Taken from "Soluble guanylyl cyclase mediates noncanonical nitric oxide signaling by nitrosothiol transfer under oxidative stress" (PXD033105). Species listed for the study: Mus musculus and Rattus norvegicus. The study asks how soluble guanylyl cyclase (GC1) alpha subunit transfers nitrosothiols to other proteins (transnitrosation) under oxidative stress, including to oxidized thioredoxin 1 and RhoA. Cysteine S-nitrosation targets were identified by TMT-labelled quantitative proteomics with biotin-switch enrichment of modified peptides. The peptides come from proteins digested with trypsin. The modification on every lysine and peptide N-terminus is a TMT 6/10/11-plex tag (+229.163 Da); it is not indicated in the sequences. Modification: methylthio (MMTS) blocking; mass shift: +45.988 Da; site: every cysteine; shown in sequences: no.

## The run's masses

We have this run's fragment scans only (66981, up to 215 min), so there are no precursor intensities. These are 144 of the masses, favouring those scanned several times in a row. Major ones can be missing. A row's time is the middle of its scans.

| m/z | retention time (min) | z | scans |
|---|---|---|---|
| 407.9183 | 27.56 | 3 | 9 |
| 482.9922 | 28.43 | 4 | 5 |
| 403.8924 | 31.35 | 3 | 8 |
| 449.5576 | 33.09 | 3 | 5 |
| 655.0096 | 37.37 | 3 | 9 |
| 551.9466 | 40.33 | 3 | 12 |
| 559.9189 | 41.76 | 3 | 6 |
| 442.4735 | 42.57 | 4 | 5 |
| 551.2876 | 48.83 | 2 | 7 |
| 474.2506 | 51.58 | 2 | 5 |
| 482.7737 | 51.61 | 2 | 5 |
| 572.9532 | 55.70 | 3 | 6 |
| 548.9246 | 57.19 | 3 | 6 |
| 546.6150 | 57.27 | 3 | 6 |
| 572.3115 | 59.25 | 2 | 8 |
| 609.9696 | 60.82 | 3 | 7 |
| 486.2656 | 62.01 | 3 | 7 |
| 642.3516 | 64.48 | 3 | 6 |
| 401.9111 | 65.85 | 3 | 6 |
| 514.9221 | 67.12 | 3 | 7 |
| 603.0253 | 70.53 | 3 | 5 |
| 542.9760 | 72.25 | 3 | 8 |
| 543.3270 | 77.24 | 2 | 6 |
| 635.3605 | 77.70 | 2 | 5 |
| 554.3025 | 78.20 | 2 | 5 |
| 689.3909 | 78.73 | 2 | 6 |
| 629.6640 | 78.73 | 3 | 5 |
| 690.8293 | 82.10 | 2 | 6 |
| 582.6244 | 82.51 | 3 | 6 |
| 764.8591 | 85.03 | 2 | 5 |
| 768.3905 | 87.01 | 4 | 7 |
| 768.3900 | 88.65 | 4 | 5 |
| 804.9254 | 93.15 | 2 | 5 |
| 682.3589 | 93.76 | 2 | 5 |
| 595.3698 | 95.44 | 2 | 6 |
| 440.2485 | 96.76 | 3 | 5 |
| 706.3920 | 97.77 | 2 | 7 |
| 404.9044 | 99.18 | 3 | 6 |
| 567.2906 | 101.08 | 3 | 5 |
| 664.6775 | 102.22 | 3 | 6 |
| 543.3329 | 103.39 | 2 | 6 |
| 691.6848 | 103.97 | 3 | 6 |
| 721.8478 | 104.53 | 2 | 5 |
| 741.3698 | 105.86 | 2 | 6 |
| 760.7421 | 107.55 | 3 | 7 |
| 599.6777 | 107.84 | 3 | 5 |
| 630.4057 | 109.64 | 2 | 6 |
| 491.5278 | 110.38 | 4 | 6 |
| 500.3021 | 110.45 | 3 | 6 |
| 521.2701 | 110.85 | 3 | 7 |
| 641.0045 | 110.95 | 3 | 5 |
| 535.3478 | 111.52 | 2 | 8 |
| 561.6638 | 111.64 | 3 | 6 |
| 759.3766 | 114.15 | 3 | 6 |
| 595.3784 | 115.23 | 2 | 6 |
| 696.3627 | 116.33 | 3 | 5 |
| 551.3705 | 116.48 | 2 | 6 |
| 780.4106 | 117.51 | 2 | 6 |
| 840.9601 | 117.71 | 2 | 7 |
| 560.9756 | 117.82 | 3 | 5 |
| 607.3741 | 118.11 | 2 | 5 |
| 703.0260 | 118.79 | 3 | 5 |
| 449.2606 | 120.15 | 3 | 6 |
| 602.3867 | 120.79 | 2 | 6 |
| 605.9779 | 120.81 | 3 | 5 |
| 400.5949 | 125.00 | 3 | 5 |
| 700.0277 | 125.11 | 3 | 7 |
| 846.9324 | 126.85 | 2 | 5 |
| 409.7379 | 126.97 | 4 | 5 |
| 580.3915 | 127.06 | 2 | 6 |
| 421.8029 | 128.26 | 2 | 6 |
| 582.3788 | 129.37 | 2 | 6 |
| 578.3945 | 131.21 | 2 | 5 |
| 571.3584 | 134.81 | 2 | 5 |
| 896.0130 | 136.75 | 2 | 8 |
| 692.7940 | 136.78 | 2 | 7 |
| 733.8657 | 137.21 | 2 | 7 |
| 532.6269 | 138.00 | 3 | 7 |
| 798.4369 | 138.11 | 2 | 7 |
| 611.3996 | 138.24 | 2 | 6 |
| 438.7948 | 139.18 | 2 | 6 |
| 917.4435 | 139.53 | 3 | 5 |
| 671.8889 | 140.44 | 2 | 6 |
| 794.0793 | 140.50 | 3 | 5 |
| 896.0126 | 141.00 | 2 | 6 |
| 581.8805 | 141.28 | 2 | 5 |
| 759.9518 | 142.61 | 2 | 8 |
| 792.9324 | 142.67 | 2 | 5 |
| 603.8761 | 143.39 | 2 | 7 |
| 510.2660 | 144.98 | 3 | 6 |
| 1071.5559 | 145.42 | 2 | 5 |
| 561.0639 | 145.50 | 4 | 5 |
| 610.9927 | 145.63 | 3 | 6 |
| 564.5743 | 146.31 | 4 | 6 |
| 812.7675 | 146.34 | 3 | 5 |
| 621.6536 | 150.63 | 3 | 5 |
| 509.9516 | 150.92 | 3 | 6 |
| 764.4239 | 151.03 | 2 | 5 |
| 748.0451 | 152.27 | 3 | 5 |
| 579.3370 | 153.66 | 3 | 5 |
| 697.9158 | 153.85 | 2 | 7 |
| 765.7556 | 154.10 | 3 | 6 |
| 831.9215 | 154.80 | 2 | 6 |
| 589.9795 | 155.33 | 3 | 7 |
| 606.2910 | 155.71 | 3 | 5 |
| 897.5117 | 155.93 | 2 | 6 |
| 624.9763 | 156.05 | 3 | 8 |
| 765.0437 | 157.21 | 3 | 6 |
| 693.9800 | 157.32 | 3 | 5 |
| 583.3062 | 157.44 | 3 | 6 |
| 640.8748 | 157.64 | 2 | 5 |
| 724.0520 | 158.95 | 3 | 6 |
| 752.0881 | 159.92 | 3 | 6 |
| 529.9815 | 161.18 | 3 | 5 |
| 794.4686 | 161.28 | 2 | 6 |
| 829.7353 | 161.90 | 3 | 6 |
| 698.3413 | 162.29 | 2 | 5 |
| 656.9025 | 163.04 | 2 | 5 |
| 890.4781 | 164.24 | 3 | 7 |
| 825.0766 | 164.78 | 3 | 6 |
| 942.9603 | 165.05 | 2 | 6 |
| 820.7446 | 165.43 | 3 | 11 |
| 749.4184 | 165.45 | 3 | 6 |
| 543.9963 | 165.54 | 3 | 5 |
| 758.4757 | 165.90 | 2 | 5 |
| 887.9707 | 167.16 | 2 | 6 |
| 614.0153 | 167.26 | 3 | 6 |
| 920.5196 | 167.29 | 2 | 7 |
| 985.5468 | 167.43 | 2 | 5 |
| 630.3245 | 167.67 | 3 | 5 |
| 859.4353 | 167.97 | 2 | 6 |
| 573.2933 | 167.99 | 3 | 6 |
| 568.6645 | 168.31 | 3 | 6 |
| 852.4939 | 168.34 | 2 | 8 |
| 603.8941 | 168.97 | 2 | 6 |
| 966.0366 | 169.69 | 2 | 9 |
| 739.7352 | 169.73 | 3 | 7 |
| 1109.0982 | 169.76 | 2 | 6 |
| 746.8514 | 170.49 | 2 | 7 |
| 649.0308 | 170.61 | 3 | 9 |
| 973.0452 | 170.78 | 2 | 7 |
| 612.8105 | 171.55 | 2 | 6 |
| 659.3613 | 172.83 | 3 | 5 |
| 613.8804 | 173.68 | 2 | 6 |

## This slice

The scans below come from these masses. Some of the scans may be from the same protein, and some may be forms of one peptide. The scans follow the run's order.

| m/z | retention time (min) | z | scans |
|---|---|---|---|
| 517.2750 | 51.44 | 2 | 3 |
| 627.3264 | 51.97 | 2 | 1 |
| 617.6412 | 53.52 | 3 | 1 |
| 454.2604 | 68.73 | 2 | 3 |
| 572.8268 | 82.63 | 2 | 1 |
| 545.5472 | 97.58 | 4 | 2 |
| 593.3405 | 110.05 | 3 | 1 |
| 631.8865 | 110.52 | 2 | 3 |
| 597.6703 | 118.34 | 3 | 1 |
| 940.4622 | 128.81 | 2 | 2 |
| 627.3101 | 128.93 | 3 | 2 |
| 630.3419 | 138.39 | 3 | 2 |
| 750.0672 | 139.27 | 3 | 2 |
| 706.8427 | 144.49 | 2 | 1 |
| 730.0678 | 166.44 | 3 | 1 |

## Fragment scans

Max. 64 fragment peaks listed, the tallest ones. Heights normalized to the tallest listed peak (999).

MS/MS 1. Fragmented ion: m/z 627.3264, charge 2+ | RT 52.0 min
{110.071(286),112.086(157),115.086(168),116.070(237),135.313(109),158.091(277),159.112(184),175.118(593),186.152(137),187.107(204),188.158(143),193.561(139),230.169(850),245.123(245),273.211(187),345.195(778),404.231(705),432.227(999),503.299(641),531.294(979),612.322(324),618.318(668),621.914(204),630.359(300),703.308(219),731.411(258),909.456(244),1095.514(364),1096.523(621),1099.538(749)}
Likeliest peptide: DSVVTSSSSR [0.99]
Source protein: Nidogen-2 (Nid2, B5DFC9, Rattus norvegicus)
Annotation: 432.227 b2, 531.294 b3, 230.169 cleaved tag, 345.195 b1, 404.231 a2, 618.318 parent-H2O 2+, 503.299 a3, 175.118 y1, 630.359 b4, 158.091 y1-NH3, 731.411 b5, 245.123 y2-NH3, 909.456 y9, 187.107 int SV, 159.112 int SV-CO, 112.086 immonium R-NH3

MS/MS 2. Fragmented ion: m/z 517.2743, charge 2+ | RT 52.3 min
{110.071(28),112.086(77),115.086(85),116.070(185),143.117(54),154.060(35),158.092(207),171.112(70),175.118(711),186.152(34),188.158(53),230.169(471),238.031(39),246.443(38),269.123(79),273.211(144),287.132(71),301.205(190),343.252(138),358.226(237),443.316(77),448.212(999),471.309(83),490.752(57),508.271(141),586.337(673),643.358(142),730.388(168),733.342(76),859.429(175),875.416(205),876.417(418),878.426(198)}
Likeliest peptide: AGLDGSER [0.99]
Source protein: Nidogen-2 (Nid2, B5DFC9, Rattus norvegicus)
Annotation: 448.212 y4, 175.118 y1, 586.337 b4, 230.169 cleaved tag, 358.226 b2, 158.092 y1-NH3, 301.205 b1, 859.429 b7, 730.388 b6, 273.211 a1, 643.358 b5, 508.271 parent-H2O 2+, 471.309 b3, 112.086 immonium R-NH3, 443.316 a3, 733.342 y7, 287.132 y2-NH3, 171.112 int GL, 143.117 int GL-CO

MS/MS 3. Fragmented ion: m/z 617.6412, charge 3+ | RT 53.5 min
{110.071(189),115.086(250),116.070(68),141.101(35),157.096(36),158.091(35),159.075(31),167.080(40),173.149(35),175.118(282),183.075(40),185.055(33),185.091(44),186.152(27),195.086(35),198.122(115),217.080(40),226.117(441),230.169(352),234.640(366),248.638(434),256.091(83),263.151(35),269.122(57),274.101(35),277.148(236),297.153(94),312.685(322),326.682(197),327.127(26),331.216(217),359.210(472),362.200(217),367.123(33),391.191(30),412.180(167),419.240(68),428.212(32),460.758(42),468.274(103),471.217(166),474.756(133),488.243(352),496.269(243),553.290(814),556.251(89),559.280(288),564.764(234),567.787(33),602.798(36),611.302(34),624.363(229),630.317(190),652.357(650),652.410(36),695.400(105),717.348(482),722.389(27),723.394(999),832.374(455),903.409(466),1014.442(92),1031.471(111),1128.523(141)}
Likeliest peptide: EHGVAPQADSAAPSER [0.99]
Source protein: DnaJ homolog subfamily C member 2 (Dnajc2, Q7TQ20, Rattus norvegicus)
Annotation: 723.394 b5, 553.290 b3, 652.357 b4, 717.348 y7, 359.210 b1, 903.409 y9, 832.374 y8, 226.117 int PQ, 248.638 b2 2+, 488.243 y4, 230.169 cleaved tag, 559.280 y5, 175.118 y1, 496.269 b2, 277.148 b3 2+, 564.764 y11 2+, 624.363 a4, 331.216 a1, 362.200 b5 2+, 326.682 b4 2+, 630.317 y6, 110.071 immonium H, 412.180 int PQAD, 471.217 y4-NH3, 1128.523 y11, 474.756 b7 2+, 198.122 int PQ-CO, 1031.471 y10, 695.400 a5, 468.274 a2, 297.153 int APQ, 1014.442 y10-NH3, 556.251 y11-NH3 2+, 256.091 int ADS-H2O, 185.091 int PS, 167.080 int PS-H2O, 217.080 int SE, 157.096 int GV, 274.101 int ADS, 195.086 int HG, 158.091 y1-NH3, 611.302 b10 2+, 567.787 b9 2+, 159.075 int SA, 391.191 y3

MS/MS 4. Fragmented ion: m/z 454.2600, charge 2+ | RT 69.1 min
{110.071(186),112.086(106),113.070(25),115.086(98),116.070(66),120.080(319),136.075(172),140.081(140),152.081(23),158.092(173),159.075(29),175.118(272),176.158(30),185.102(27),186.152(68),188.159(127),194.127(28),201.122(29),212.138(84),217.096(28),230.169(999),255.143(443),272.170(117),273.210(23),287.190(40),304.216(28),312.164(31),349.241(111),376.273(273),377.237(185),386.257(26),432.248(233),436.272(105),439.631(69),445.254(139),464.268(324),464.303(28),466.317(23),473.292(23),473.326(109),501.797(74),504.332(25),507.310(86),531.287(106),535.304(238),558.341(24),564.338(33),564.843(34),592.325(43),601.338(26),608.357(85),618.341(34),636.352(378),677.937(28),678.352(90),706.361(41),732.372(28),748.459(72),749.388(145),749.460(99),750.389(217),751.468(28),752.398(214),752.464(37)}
Likeliest peptide: unidentified

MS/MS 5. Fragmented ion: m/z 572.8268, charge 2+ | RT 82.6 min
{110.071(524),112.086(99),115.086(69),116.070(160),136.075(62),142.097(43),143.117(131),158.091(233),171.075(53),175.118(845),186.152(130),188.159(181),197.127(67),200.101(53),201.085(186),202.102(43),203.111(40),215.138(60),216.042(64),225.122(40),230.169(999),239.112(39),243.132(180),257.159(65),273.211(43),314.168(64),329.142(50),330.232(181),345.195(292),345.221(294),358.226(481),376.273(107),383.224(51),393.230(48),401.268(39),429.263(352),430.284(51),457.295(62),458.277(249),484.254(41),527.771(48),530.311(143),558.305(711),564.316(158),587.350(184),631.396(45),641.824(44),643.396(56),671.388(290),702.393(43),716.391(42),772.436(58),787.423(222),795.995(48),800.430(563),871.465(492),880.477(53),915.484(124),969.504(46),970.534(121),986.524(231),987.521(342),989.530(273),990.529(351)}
Likeliest peptide: QAELEAVR [0.99]
Source protein: DnaJ homolog subfamily C member 2 (Dnajc2, Q7TQ20, Rattus norvegicus)
Annotation: 230.169 cleaved tag, 175.118 y1, 558.305 b3, 800.430 b5, 871.465 b6, 358.226 b1, 429.263 b2, 345.221 y3, 671.388 b4, 158.091 y1-NH3, 787.423 y7, 201.085 int AE, 587.350 y5, 330.232 a1, 243.132 int EL, 564.316 parent-NH3 2+, 530.311 a3, 970.534 b7, 112.086 immonium R-NH3, 257.159 y2-NH3, 314.168 int AEL, 215.138 int EL-CO, 772.436 a5, 643.396 a4, 716.391 y6, 225.122 int EL-H2O, 401.268 a2

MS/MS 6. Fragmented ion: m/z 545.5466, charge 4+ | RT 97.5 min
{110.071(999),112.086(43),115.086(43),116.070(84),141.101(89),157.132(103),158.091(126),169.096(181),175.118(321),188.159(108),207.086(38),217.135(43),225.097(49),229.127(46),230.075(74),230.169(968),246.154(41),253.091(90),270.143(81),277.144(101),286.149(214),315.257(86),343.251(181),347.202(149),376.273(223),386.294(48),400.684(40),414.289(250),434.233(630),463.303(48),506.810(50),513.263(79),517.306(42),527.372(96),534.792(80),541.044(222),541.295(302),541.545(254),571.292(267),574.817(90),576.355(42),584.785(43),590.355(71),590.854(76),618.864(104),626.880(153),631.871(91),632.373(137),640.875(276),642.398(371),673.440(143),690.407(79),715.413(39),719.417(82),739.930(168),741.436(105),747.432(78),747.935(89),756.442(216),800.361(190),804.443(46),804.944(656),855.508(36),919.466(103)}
Likeliest peptide: LALDNVRPATVGGDHSTAR [0.99]
Source protein: Nidogen-2 (Nid2, B5DFC9, Rattus norvegicus)
Annotation: 110.071 immonium H, 230.169 cleaved tag, 804.944 b14 2+, 434.233 y4, 642.398 b4, 175.118 y1, 541.295 parent-NH3 4+, 640.875 b10 2+, 571.292 y5, 541.545 parent-NH3 4+ isotope, 414.289 b2, 541.044 parent-H2O 4+, 756.442 b5, 286.149 y5 2+, 800.361 y8, 343.251 b1, 169.096 int PA, 347.202 y3, 632.373 b10-H2O 2+ isotope, 158.091 y1-NH3, 277.144 y5-H2O 2+, 527.372 b3, 631.871 b10-H2O 2+, 253.091 int DH, 141.101 int PA-CO, 747.935 b13 2+ isotope, 315.257 a1, 270.143 int PAT, 513.263 y15 3+, 690.407 b11 2+, 747.432 b13 2+, 590.854 b9 2+ isotope, 230.075 int DN, 590.355 b9 2+, 225.097 int HS, 386.294 a2, 229.127 y2-NH3, 112.086 immonium R-NH3, 584.785 y12 2+, 246.154 y2, 400.684 y8 2+, 207.086 int HS-H2O, 855.508 b6

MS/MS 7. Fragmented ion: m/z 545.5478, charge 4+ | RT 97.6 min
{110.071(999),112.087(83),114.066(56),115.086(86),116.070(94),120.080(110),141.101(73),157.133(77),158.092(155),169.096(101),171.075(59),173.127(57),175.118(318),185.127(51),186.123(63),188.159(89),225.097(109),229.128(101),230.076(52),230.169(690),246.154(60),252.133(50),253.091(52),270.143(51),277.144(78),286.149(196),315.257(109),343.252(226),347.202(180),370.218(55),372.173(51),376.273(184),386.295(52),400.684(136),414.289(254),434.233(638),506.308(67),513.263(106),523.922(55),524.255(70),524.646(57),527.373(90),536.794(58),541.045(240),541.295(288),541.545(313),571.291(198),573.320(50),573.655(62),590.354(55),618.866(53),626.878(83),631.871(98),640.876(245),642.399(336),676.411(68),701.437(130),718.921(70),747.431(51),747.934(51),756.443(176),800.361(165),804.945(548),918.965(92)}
The same precursor as scan 6 and at about the same time. Shared peaks include scan 6's y2, y3, y4, y5, y5 2+, y8, y8 2+ and y15 3+.
Likeliest peptide: LALDNVRPATVGGDHSTAR [0.99]
Source protein: Nidogen-2 (Nid2, B5DFC9, Rattus norvegicus)
Annotation: 110.071 immonium H, 230.169 cleaved tag, 434.233 y4, 804.945 b14 2+, 642.399 b4, 175.118 y1, 541.545 parent-NH3 4+ isotope, 541.295 parent-NH3 4+, 414.289 b2, 640.876 b10 2+, 541.045 parent-H2O 4+, 343.252 b1, 571.291 y5, 286.149 y5 2+, 347.202 y3, 756.443 b5, 800.361 y8, 158.092 y1-NH3, 400.684 y8 2+, 315.257 a1, 225.097 int HS, 513.263 y15 3+, 169.096 int PA, 229.128 y2-NH3, 631.871 b10-H2O 2+, 918.965 y18 2+, 527.373 b3, 112.087 immonium R-NH3, 277.144 y5-H2O 2+, 157.133 int AL-CO, 141.101 int PA-CO, 718.921 b12 2+, 506.308 b7 2+, 246.154 y2, 370.218 int NVR, 590.354 b9 2+, 230.076 int DN, 386.295 a2, 253.091 int DH, 270.143 int PAT, 747.934 b13 2+ isotope, 372.173 y7 2+, 185.127 int AL, 747.431 b13 2+, 252.133 int PAT-H2O

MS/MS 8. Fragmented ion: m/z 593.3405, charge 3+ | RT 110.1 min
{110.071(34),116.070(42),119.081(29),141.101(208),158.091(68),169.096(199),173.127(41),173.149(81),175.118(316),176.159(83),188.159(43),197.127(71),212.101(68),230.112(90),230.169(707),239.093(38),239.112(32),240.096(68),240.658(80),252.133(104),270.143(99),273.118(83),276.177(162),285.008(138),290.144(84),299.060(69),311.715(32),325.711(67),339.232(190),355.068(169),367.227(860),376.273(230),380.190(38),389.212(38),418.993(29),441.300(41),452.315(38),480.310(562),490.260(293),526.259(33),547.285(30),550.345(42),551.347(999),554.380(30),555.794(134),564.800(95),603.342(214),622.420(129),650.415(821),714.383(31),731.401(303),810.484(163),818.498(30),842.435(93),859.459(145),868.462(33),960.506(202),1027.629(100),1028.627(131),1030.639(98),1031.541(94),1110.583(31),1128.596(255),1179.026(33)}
Likeliest peptide: HLAVPATQQLTVDR [0.99]
Source protein: Nidogen-2 (Nid2, B5DFC9, Rattus norvegicus)
Annotation: 551.347 b3, 367.227 b1, 650.415 b4, 230.169 cleaved tag, 480.310 b2, 175.118 y1, 731.401 y6, 490.260 y4, 1128.596 y10, 603.342 y5, 141.101 int PA-CO, 960.506 y8, 169.096 int PA, 339.232 a1, 276.177 b3 2+, 859.459 y7, 555.794 y10-H2O 2+, 622.420 a4, 252.133 int PAT-H2O, 270.143 int PAT, 564.800 y10 2+, 1031.541 y9, 842.435 y7-NH3, 230.112 int TQ, 290.144 y2, 273.118 y2-NH3, 240.658 b2 2+, 197.127 int VP, 158.091 y1-NH3, 212.101 int TQ-H2O, 325.711 b4 2+, 389.212 y3, 452.315 a2, 110.071 immonium H, 526.259 int PATQQ, 1110.583 y10-H2O, 818.498 b6

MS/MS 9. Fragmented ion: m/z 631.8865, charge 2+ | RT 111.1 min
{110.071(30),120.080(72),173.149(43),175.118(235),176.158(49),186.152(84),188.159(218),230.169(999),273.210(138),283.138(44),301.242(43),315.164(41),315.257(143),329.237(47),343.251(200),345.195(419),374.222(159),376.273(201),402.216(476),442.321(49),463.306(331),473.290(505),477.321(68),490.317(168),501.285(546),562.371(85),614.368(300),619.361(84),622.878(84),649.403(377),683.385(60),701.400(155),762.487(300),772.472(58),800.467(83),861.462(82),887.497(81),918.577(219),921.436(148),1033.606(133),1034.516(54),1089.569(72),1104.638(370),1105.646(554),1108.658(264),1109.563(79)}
Likeliest peptide: DGVISVSK [0.99]
Source protein: Nidogen-2 (Nid2, B5DFC9, Rattus norvegicus)
Annotation: 230.169 cleaved tag, 501.285 b3, 473.290 a3, 402.216 b2, 345.195 b1, 649.403 y4, 463.306 y2, 762.487 y5, 614.368 b4, 918.577 y7, 376.273 y1, 374.222 a2, 701.400 b5, 562.371 y3, 622.878 parent-H2O 2+, 800.467 b6, 887.497 b7, 683.385 b5-H2O, 772.472 a6

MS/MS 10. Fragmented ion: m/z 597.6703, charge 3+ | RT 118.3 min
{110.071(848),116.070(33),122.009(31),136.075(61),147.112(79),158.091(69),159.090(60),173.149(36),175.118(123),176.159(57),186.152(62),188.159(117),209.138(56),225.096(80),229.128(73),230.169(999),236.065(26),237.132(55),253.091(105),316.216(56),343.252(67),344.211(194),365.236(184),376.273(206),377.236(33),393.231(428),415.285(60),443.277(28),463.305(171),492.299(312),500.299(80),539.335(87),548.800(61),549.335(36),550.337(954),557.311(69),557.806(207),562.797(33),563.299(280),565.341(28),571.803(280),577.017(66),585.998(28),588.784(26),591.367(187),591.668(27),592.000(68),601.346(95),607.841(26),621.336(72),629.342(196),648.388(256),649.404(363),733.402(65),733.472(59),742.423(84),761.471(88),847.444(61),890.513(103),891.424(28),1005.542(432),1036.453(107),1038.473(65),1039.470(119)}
Likeliest peptide: YVVGLEDHVSSK [0.99]
Source protein: Nidogen-2 (Nid2, B5DFC9, Rattus norvegicus)
Annotation: 230.169 cleaved tag, 550.337 y3, 110.071 immonium H, 1005.542 b7, 393.231 b1, 649.404 y4, 492.299 b2, 571.803 b8 2+, 648.388 b4, 376.273 y1, 591.367 b3, 365.236 a1, 463.305 y2, 253.091 int DH, 890.513 b6, 761.471 b5, 225.096 int DH-CO, 621.336 b9 2+, 136.075 immonium Y, 733.472 a5, 209.138 int HV-CO, 237.132 int HV, 562.797 b8-H2O 2+, 591.668 parent-H2O 3+
Likely also present: NVGELCQR, 2+, precursor 597.30. Ions: 175.118 y1, 443.277 b2, 500.299 b3, 629.342 b4, 742.423 b5, 891.424 b6

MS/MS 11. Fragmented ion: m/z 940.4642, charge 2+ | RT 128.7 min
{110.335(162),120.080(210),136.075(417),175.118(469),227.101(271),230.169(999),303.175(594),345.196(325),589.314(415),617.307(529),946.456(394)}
Likeliest peptide: DSGQLTDEYLPEQR [0.90]
Source protein: Nidogen-2 (Nid2, B5DFC9, Rattus norvegicus)
Annotation: 230.169 cleaved tag, 303.175 y2, 617.307 b4, 175.118 y1, 136.075 immonium Y, 589.314 a4, 946.456 b7, 345.196 b1, 227.101 int PE

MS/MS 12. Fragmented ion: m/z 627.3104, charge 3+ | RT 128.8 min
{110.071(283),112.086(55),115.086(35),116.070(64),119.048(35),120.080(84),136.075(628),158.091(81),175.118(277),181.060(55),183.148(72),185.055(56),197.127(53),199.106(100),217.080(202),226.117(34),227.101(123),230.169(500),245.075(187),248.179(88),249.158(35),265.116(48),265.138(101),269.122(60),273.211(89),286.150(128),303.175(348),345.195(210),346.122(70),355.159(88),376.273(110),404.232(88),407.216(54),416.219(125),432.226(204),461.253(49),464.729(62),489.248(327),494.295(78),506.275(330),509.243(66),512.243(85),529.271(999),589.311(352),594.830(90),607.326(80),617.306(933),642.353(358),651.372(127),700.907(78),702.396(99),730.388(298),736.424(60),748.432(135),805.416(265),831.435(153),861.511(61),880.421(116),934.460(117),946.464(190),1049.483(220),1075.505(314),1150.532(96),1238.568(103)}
Same neutral mass as scan 11, at another charge and at about the same time. The peaks in common include scan 11's b1, b4, b7, y1 and y2.
Likeliest peptide: DSGQLTDEYLPEQR [0.99]
Source protein: Nidogen-2 (Nid2, B5DFC9, Rattus norvegicus)
Annotation: 529.271 y4, 617.306 b4, 136.075 immonium Y, 230.169 cleaved tag, 642.353 y5, 589.311 a4, 303.175 y2, 489.248 b3, 1075.505 b8, 730.388 b5, 175.118 y1, 805.416 y6, 1049.483 y8, 345.195 b1, 432.226 b2, 217.080 int TD, 946.464 b7, 245.075 int DE, 831.435 b6, 286.150 y2-NH3, 227.101 int PE, 934.460 y7, 1238.568 b9, 265.138 y4 2+, 199.106 int PE-CO, 702.396 a5, 1150.532 y9, 404.232 a2, 355.159 int PEQ, 512.243 y4-NH3, 158.091 y1-NH3, 346.122 int TDE, 112.086 immonium R-NH3, 461.253 a3

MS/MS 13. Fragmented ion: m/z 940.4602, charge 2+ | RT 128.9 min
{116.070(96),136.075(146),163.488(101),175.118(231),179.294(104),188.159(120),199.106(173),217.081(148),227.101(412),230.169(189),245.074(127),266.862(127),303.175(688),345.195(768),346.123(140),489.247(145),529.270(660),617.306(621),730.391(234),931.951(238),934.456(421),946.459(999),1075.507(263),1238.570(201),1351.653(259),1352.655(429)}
The same neutral mass as scan 12, at another charge and at about the same time. Shared peaks include that scan's b5, b7, b8, b9, y1, y2, y4 and y7.
Likeliest peptide: DSGQLTDEYLPEQR [0.99]
Source protein: Nidogen-2 (Nid2, B5DFC9, Rattus norvegicus)
Annotation: 946.459 b7, 345.195 b1, 303.175 y2, 529.270 y4, 617.306 b4, 934.456 y7, 227.101 int PE, 1075.507 b8, 1351.653 b10, 931.951 parent-NH3 2+, 730.391 b5, 175.118 y1, 1238.570 b9, 230.169 cleaved tag, 199.106 int PE-CO, 217.081 int TD, 136.075 immonium Y, 489.247 b3, 346.123 int TDE, 245.074 int DE

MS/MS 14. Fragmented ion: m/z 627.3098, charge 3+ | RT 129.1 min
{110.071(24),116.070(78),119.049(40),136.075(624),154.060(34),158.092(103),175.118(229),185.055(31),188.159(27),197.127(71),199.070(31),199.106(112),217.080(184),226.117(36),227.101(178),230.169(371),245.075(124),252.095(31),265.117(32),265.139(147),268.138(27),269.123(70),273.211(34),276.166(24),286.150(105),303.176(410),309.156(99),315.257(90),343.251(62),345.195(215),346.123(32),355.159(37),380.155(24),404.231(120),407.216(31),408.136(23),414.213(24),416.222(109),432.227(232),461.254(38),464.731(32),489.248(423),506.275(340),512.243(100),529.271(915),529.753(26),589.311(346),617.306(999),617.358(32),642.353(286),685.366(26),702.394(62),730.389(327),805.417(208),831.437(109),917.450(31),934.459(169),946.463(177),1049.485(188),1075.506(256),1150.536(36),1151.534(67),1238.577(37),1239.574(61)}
Same neutral mass as scan 13, in a different charge state and at about the same time. Shared peaks include scan 13's b5, b7, b8, b9, y1, y2, y4 and y7.
Likeliest peptide: DSGQLTDEYLPEQR [0.99]
Source protein: Nidogen-2 (Nid2, B5DFC9, Rattus norvegicus)
Annotation: 617.306 b4, 529.271 y4, 136.075 immonium Y, 489.248 b3, 303.176 y2, 230.169 cleaved tag, 589.311 a4, 730.389 b5, 642.353 y5, 1075.506 b8, 432.227 b2, 175.118 y1, 345.195 b1, 805.417 y6, 1049.485 y8, 217.080 int TD, 227.101 int PE, 946.463 b7, 934.459 y7, 265.139 y4 2+, 245.075 int DE, 404.231 a2, 199.106 int PE-CO, 831.437 b6, 286.150 y2-NH3, 158.092 y1-NH3, 512.243 y4-NH3, 702.394 a5, 461.254 a3, 355.159 int PEQ, 1238.577 b9, 1150.536 y9, 346.123 int TDE, 199.070 int TD-H2O, 414.213 b2-H2O, 408.136 int DEY

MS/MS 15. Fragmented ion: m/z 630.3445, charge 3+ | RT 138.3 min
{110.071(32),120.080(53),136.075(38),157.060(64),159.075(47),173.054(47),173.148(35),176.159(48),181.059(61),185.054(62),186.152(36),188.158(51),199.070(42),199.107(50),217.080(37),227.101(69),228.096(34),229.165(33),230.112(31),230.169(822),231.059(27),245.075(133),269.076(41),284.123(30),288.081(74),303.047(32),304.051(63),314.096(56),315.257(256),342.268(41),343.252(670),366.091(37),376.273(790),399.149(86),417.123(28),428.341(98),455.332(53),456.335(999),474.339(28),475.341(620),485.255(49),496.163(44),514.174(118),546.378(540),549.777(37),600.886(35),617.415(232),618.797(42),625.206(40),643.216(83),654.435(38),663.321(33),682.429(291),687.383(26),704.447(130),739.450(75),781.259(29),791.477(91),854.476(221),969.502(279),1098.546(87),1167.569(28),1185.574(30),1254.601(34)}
Likeliest peptide: LLPEGDDESSAAVK [0.99]
Source protein: Nidogen-2 (Nid2, B5DFC9, Rattus norvegicus)
Annotation: 456.335 b2, 230.169 cleaved tag, 376.273 y1, 343.252 b1, 475.341 y2, 546.378 y3, 682.429 b4, 969.502 b7, 315.257 a1, 617.415 y4, 854.476 b6, 245.075 int DE, 704.447 y5, 514.174 int PEGDD, 428.341 a2, 791.477 y6, 1098.546 b8, 399.149 int PEGD, 643.216 int PEGDDE, 739.450 b5, 288.081 int GDD, 227.101 int PE, 199.107 int PE-CO, 173.054 int GD, 159.075 int SA, 199.070 int ES-H2O, 654.435 a4, 217.080 int ES, 1254.601 b10-H2O, 230.112 int SAA, 1185.574 b9, 284.123 int PEG, 417.123 int EGDD, 1167.569 b9-H2O, 231.059 int DD

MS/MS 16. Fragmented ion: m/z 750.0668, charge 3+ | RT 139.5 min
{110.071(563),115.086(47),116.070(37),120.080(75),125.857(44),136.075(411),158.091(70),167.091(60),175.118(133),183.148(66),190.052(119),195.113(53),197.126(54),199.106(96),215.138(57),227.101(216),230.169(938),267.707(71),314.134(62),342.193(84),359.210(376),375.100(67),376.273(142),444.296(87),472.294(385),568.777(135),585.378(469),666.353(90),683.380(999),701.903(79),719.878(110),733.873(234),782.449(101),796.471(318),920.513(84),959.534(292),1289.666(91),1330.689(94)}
Likeliest peptide: EILPNYPESGHVPPLSGGR [0.90]
Source protein: Nidogen-2 (Nid2, B5DFC9, Rattus norvegicus)
Annotation: 683.380 y7, 230.169 cleaved tag, 110.071 immonium H, 585.378 b3, 136.075 immonium Y, 472.294 b2, 359.210 b1, 796.471 b5, 959.534 b6, 733.873 b11 2+, 227.101 int PE, 175.118 y1, 782.449 y8, 199.106 int PE-CO, 666.353 y7-NH3, 444.296 a2, 342.193 y7 2+, 158.091 y1-NH3, 314.134 int PES, 197.126 int VP, 195.113 int PP

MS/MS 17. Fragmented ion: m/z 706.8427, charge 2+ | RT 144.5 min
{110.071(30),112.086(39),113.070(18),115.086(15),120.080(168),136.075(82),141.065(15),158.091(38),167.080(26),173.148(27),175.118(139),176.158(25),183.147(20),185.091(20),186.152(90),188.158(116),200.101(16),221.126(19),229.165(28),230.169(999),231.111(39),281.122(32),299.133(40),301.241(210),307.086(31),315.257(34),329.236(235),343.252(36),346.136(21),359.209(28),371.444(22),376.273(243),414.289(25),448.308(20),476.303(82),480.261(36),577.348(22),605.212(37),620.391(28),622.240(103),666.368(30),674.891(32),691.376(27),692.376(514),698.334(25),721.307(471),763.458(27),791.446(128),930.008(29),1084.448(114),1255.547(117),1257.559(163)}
Likeliest peptide: VFTDVPSNCR [0.99]
Source protein: Calpain-5 (Capn5, Q8R4C0, Rattus norvegicus)
Annotation: 230.169 cleaved tag, 692.376 b4, 721.307 y6, 329.236 b1, 301.241 a1, 120.080 immonium F, 175.118 y1, 791.446 b5, 1084.448 y9, 622.240 y5, 476.303 b2, 299.133 int PSN, 112.086 immonium R-NH3, 158.091 y1-NH3, 605.212 y5-NH3, 281.122 int PSN-H2O, 307.086 y2-NH3, 167.080 int PS-H2O, 698.334 parent-NH3 2+, 577.348 b3, 448.308 a2, 185.091 int PS

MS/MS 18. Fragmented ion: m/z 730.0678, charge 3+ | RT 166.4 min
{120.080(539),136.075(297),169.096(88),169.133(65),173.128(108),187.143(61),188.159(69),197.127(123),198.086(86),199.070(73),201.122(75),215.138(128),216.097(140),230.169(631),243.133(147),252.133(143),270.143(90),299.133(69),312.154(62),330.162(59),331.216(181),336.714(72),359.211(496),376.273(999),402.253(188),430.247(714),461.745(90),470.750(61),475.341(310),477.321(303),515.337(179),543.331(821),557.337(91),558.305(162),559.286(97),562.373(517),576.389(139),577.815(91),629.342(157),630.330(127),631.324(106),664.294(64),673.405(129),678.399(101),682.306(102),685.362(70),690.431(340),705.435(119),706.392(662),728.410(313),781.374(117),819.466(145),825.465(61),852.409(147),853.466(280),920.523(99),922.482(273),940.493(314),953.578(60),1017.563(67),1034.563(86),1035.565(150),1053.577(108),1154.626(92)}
Likeliest peptide: EALYFSLTNTEQSVK [0.99]
Source protein: Nidogen-2 (Nid2, B5DFC9, Rattus norvegicus)
Annotation: 376.273 y1, 543.331 b3, 430.247 b2, 706.392 b4, 230.169 cleaved tag, 120.080 immonium F, 562.373 y3, 359.211 b1, 690.431 y4, 940.493 b6, 475.341 y2, 136.075 immonium Y, 853.466 b5, 922.482 b6-H2O, 402.253 a2, 331.216 a1, 515.337 a3, 1035.565 b7-H2O, 819.466 y5, 216.097 int TN, 673.405 y4-NH3, 215.138 int LT, 197.127 int LT-H2O, 173.128 int SL-CO, 1053.577 b7, 678.399 a4, 920.523 y6, 1154.626 b8, 1034.563 y7, 198.086 int TN-H2O, 201.122 int SL, 336.714 y4-H2O 2+, 187.143 int LT-CO, 825.465 a5

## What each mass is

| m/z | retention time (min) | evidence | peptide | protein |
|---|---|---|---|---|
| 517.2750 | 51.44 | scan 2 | AGLDGSER | Nid2 |
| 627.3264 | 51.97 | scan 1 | DSVVTSSSSR | Nid2 |
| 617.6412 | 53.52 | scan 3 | EHGVAPQADSAAPSER | Dnajc2 |
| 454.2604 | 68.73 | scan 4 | unknown | - |
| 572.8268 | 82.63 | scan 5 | QAELEAVR | Dnajc2 |
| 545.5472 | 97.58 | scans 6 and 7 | LALDNVRPATVGGDHSTAR | Nid2 |
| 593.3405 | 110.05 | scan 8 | HLAVPATQQLTVDR | Nid2 |
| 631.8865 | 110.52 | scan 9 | DGVISVSK | Nid2 |
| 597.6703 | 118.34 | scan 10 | YVVGLEDHVSSK | Nid2 |
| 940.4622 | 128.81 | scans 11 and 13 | DSGQLTDEYLPEQR | Nid2 |
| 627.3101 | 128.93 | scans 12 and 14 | DSGQLTDEYLPEQR | Nid2 |
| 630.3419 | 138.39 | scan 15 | LLPEGDDESSAAVK | Nid2 |
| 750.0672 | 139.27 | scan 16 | EILPNYPESGHVPPLSGGR | Nid2 |
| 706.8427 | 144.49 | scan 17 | VFTDVPSNCR | Capn5 |
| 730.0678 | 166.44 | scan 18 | EALYFSLTNTEQSVK | Nid2 |

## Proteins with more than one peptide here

- Scans 1, 2, 6, 7, 8, 9, 10, 11, 12, 13, 14, 15, 16 and 18: 10 peptides of Nidogen-2 (Nid2, B5DFC9, Rattus norvegicus). These scans cover residues 47-60, 239-253, 275-293, 460-490, 690-699, 731-744, 1234-1241 and 1357-1378 of its 1396 residues.
- Scans 3 and 5: 2 peptides of DnaJ homolog subfamily C member 2 (Dnajc2, Q7TQ20, Rattus norvegicus). These scans cover residues 314-321 and 528-543 of its 621 residues.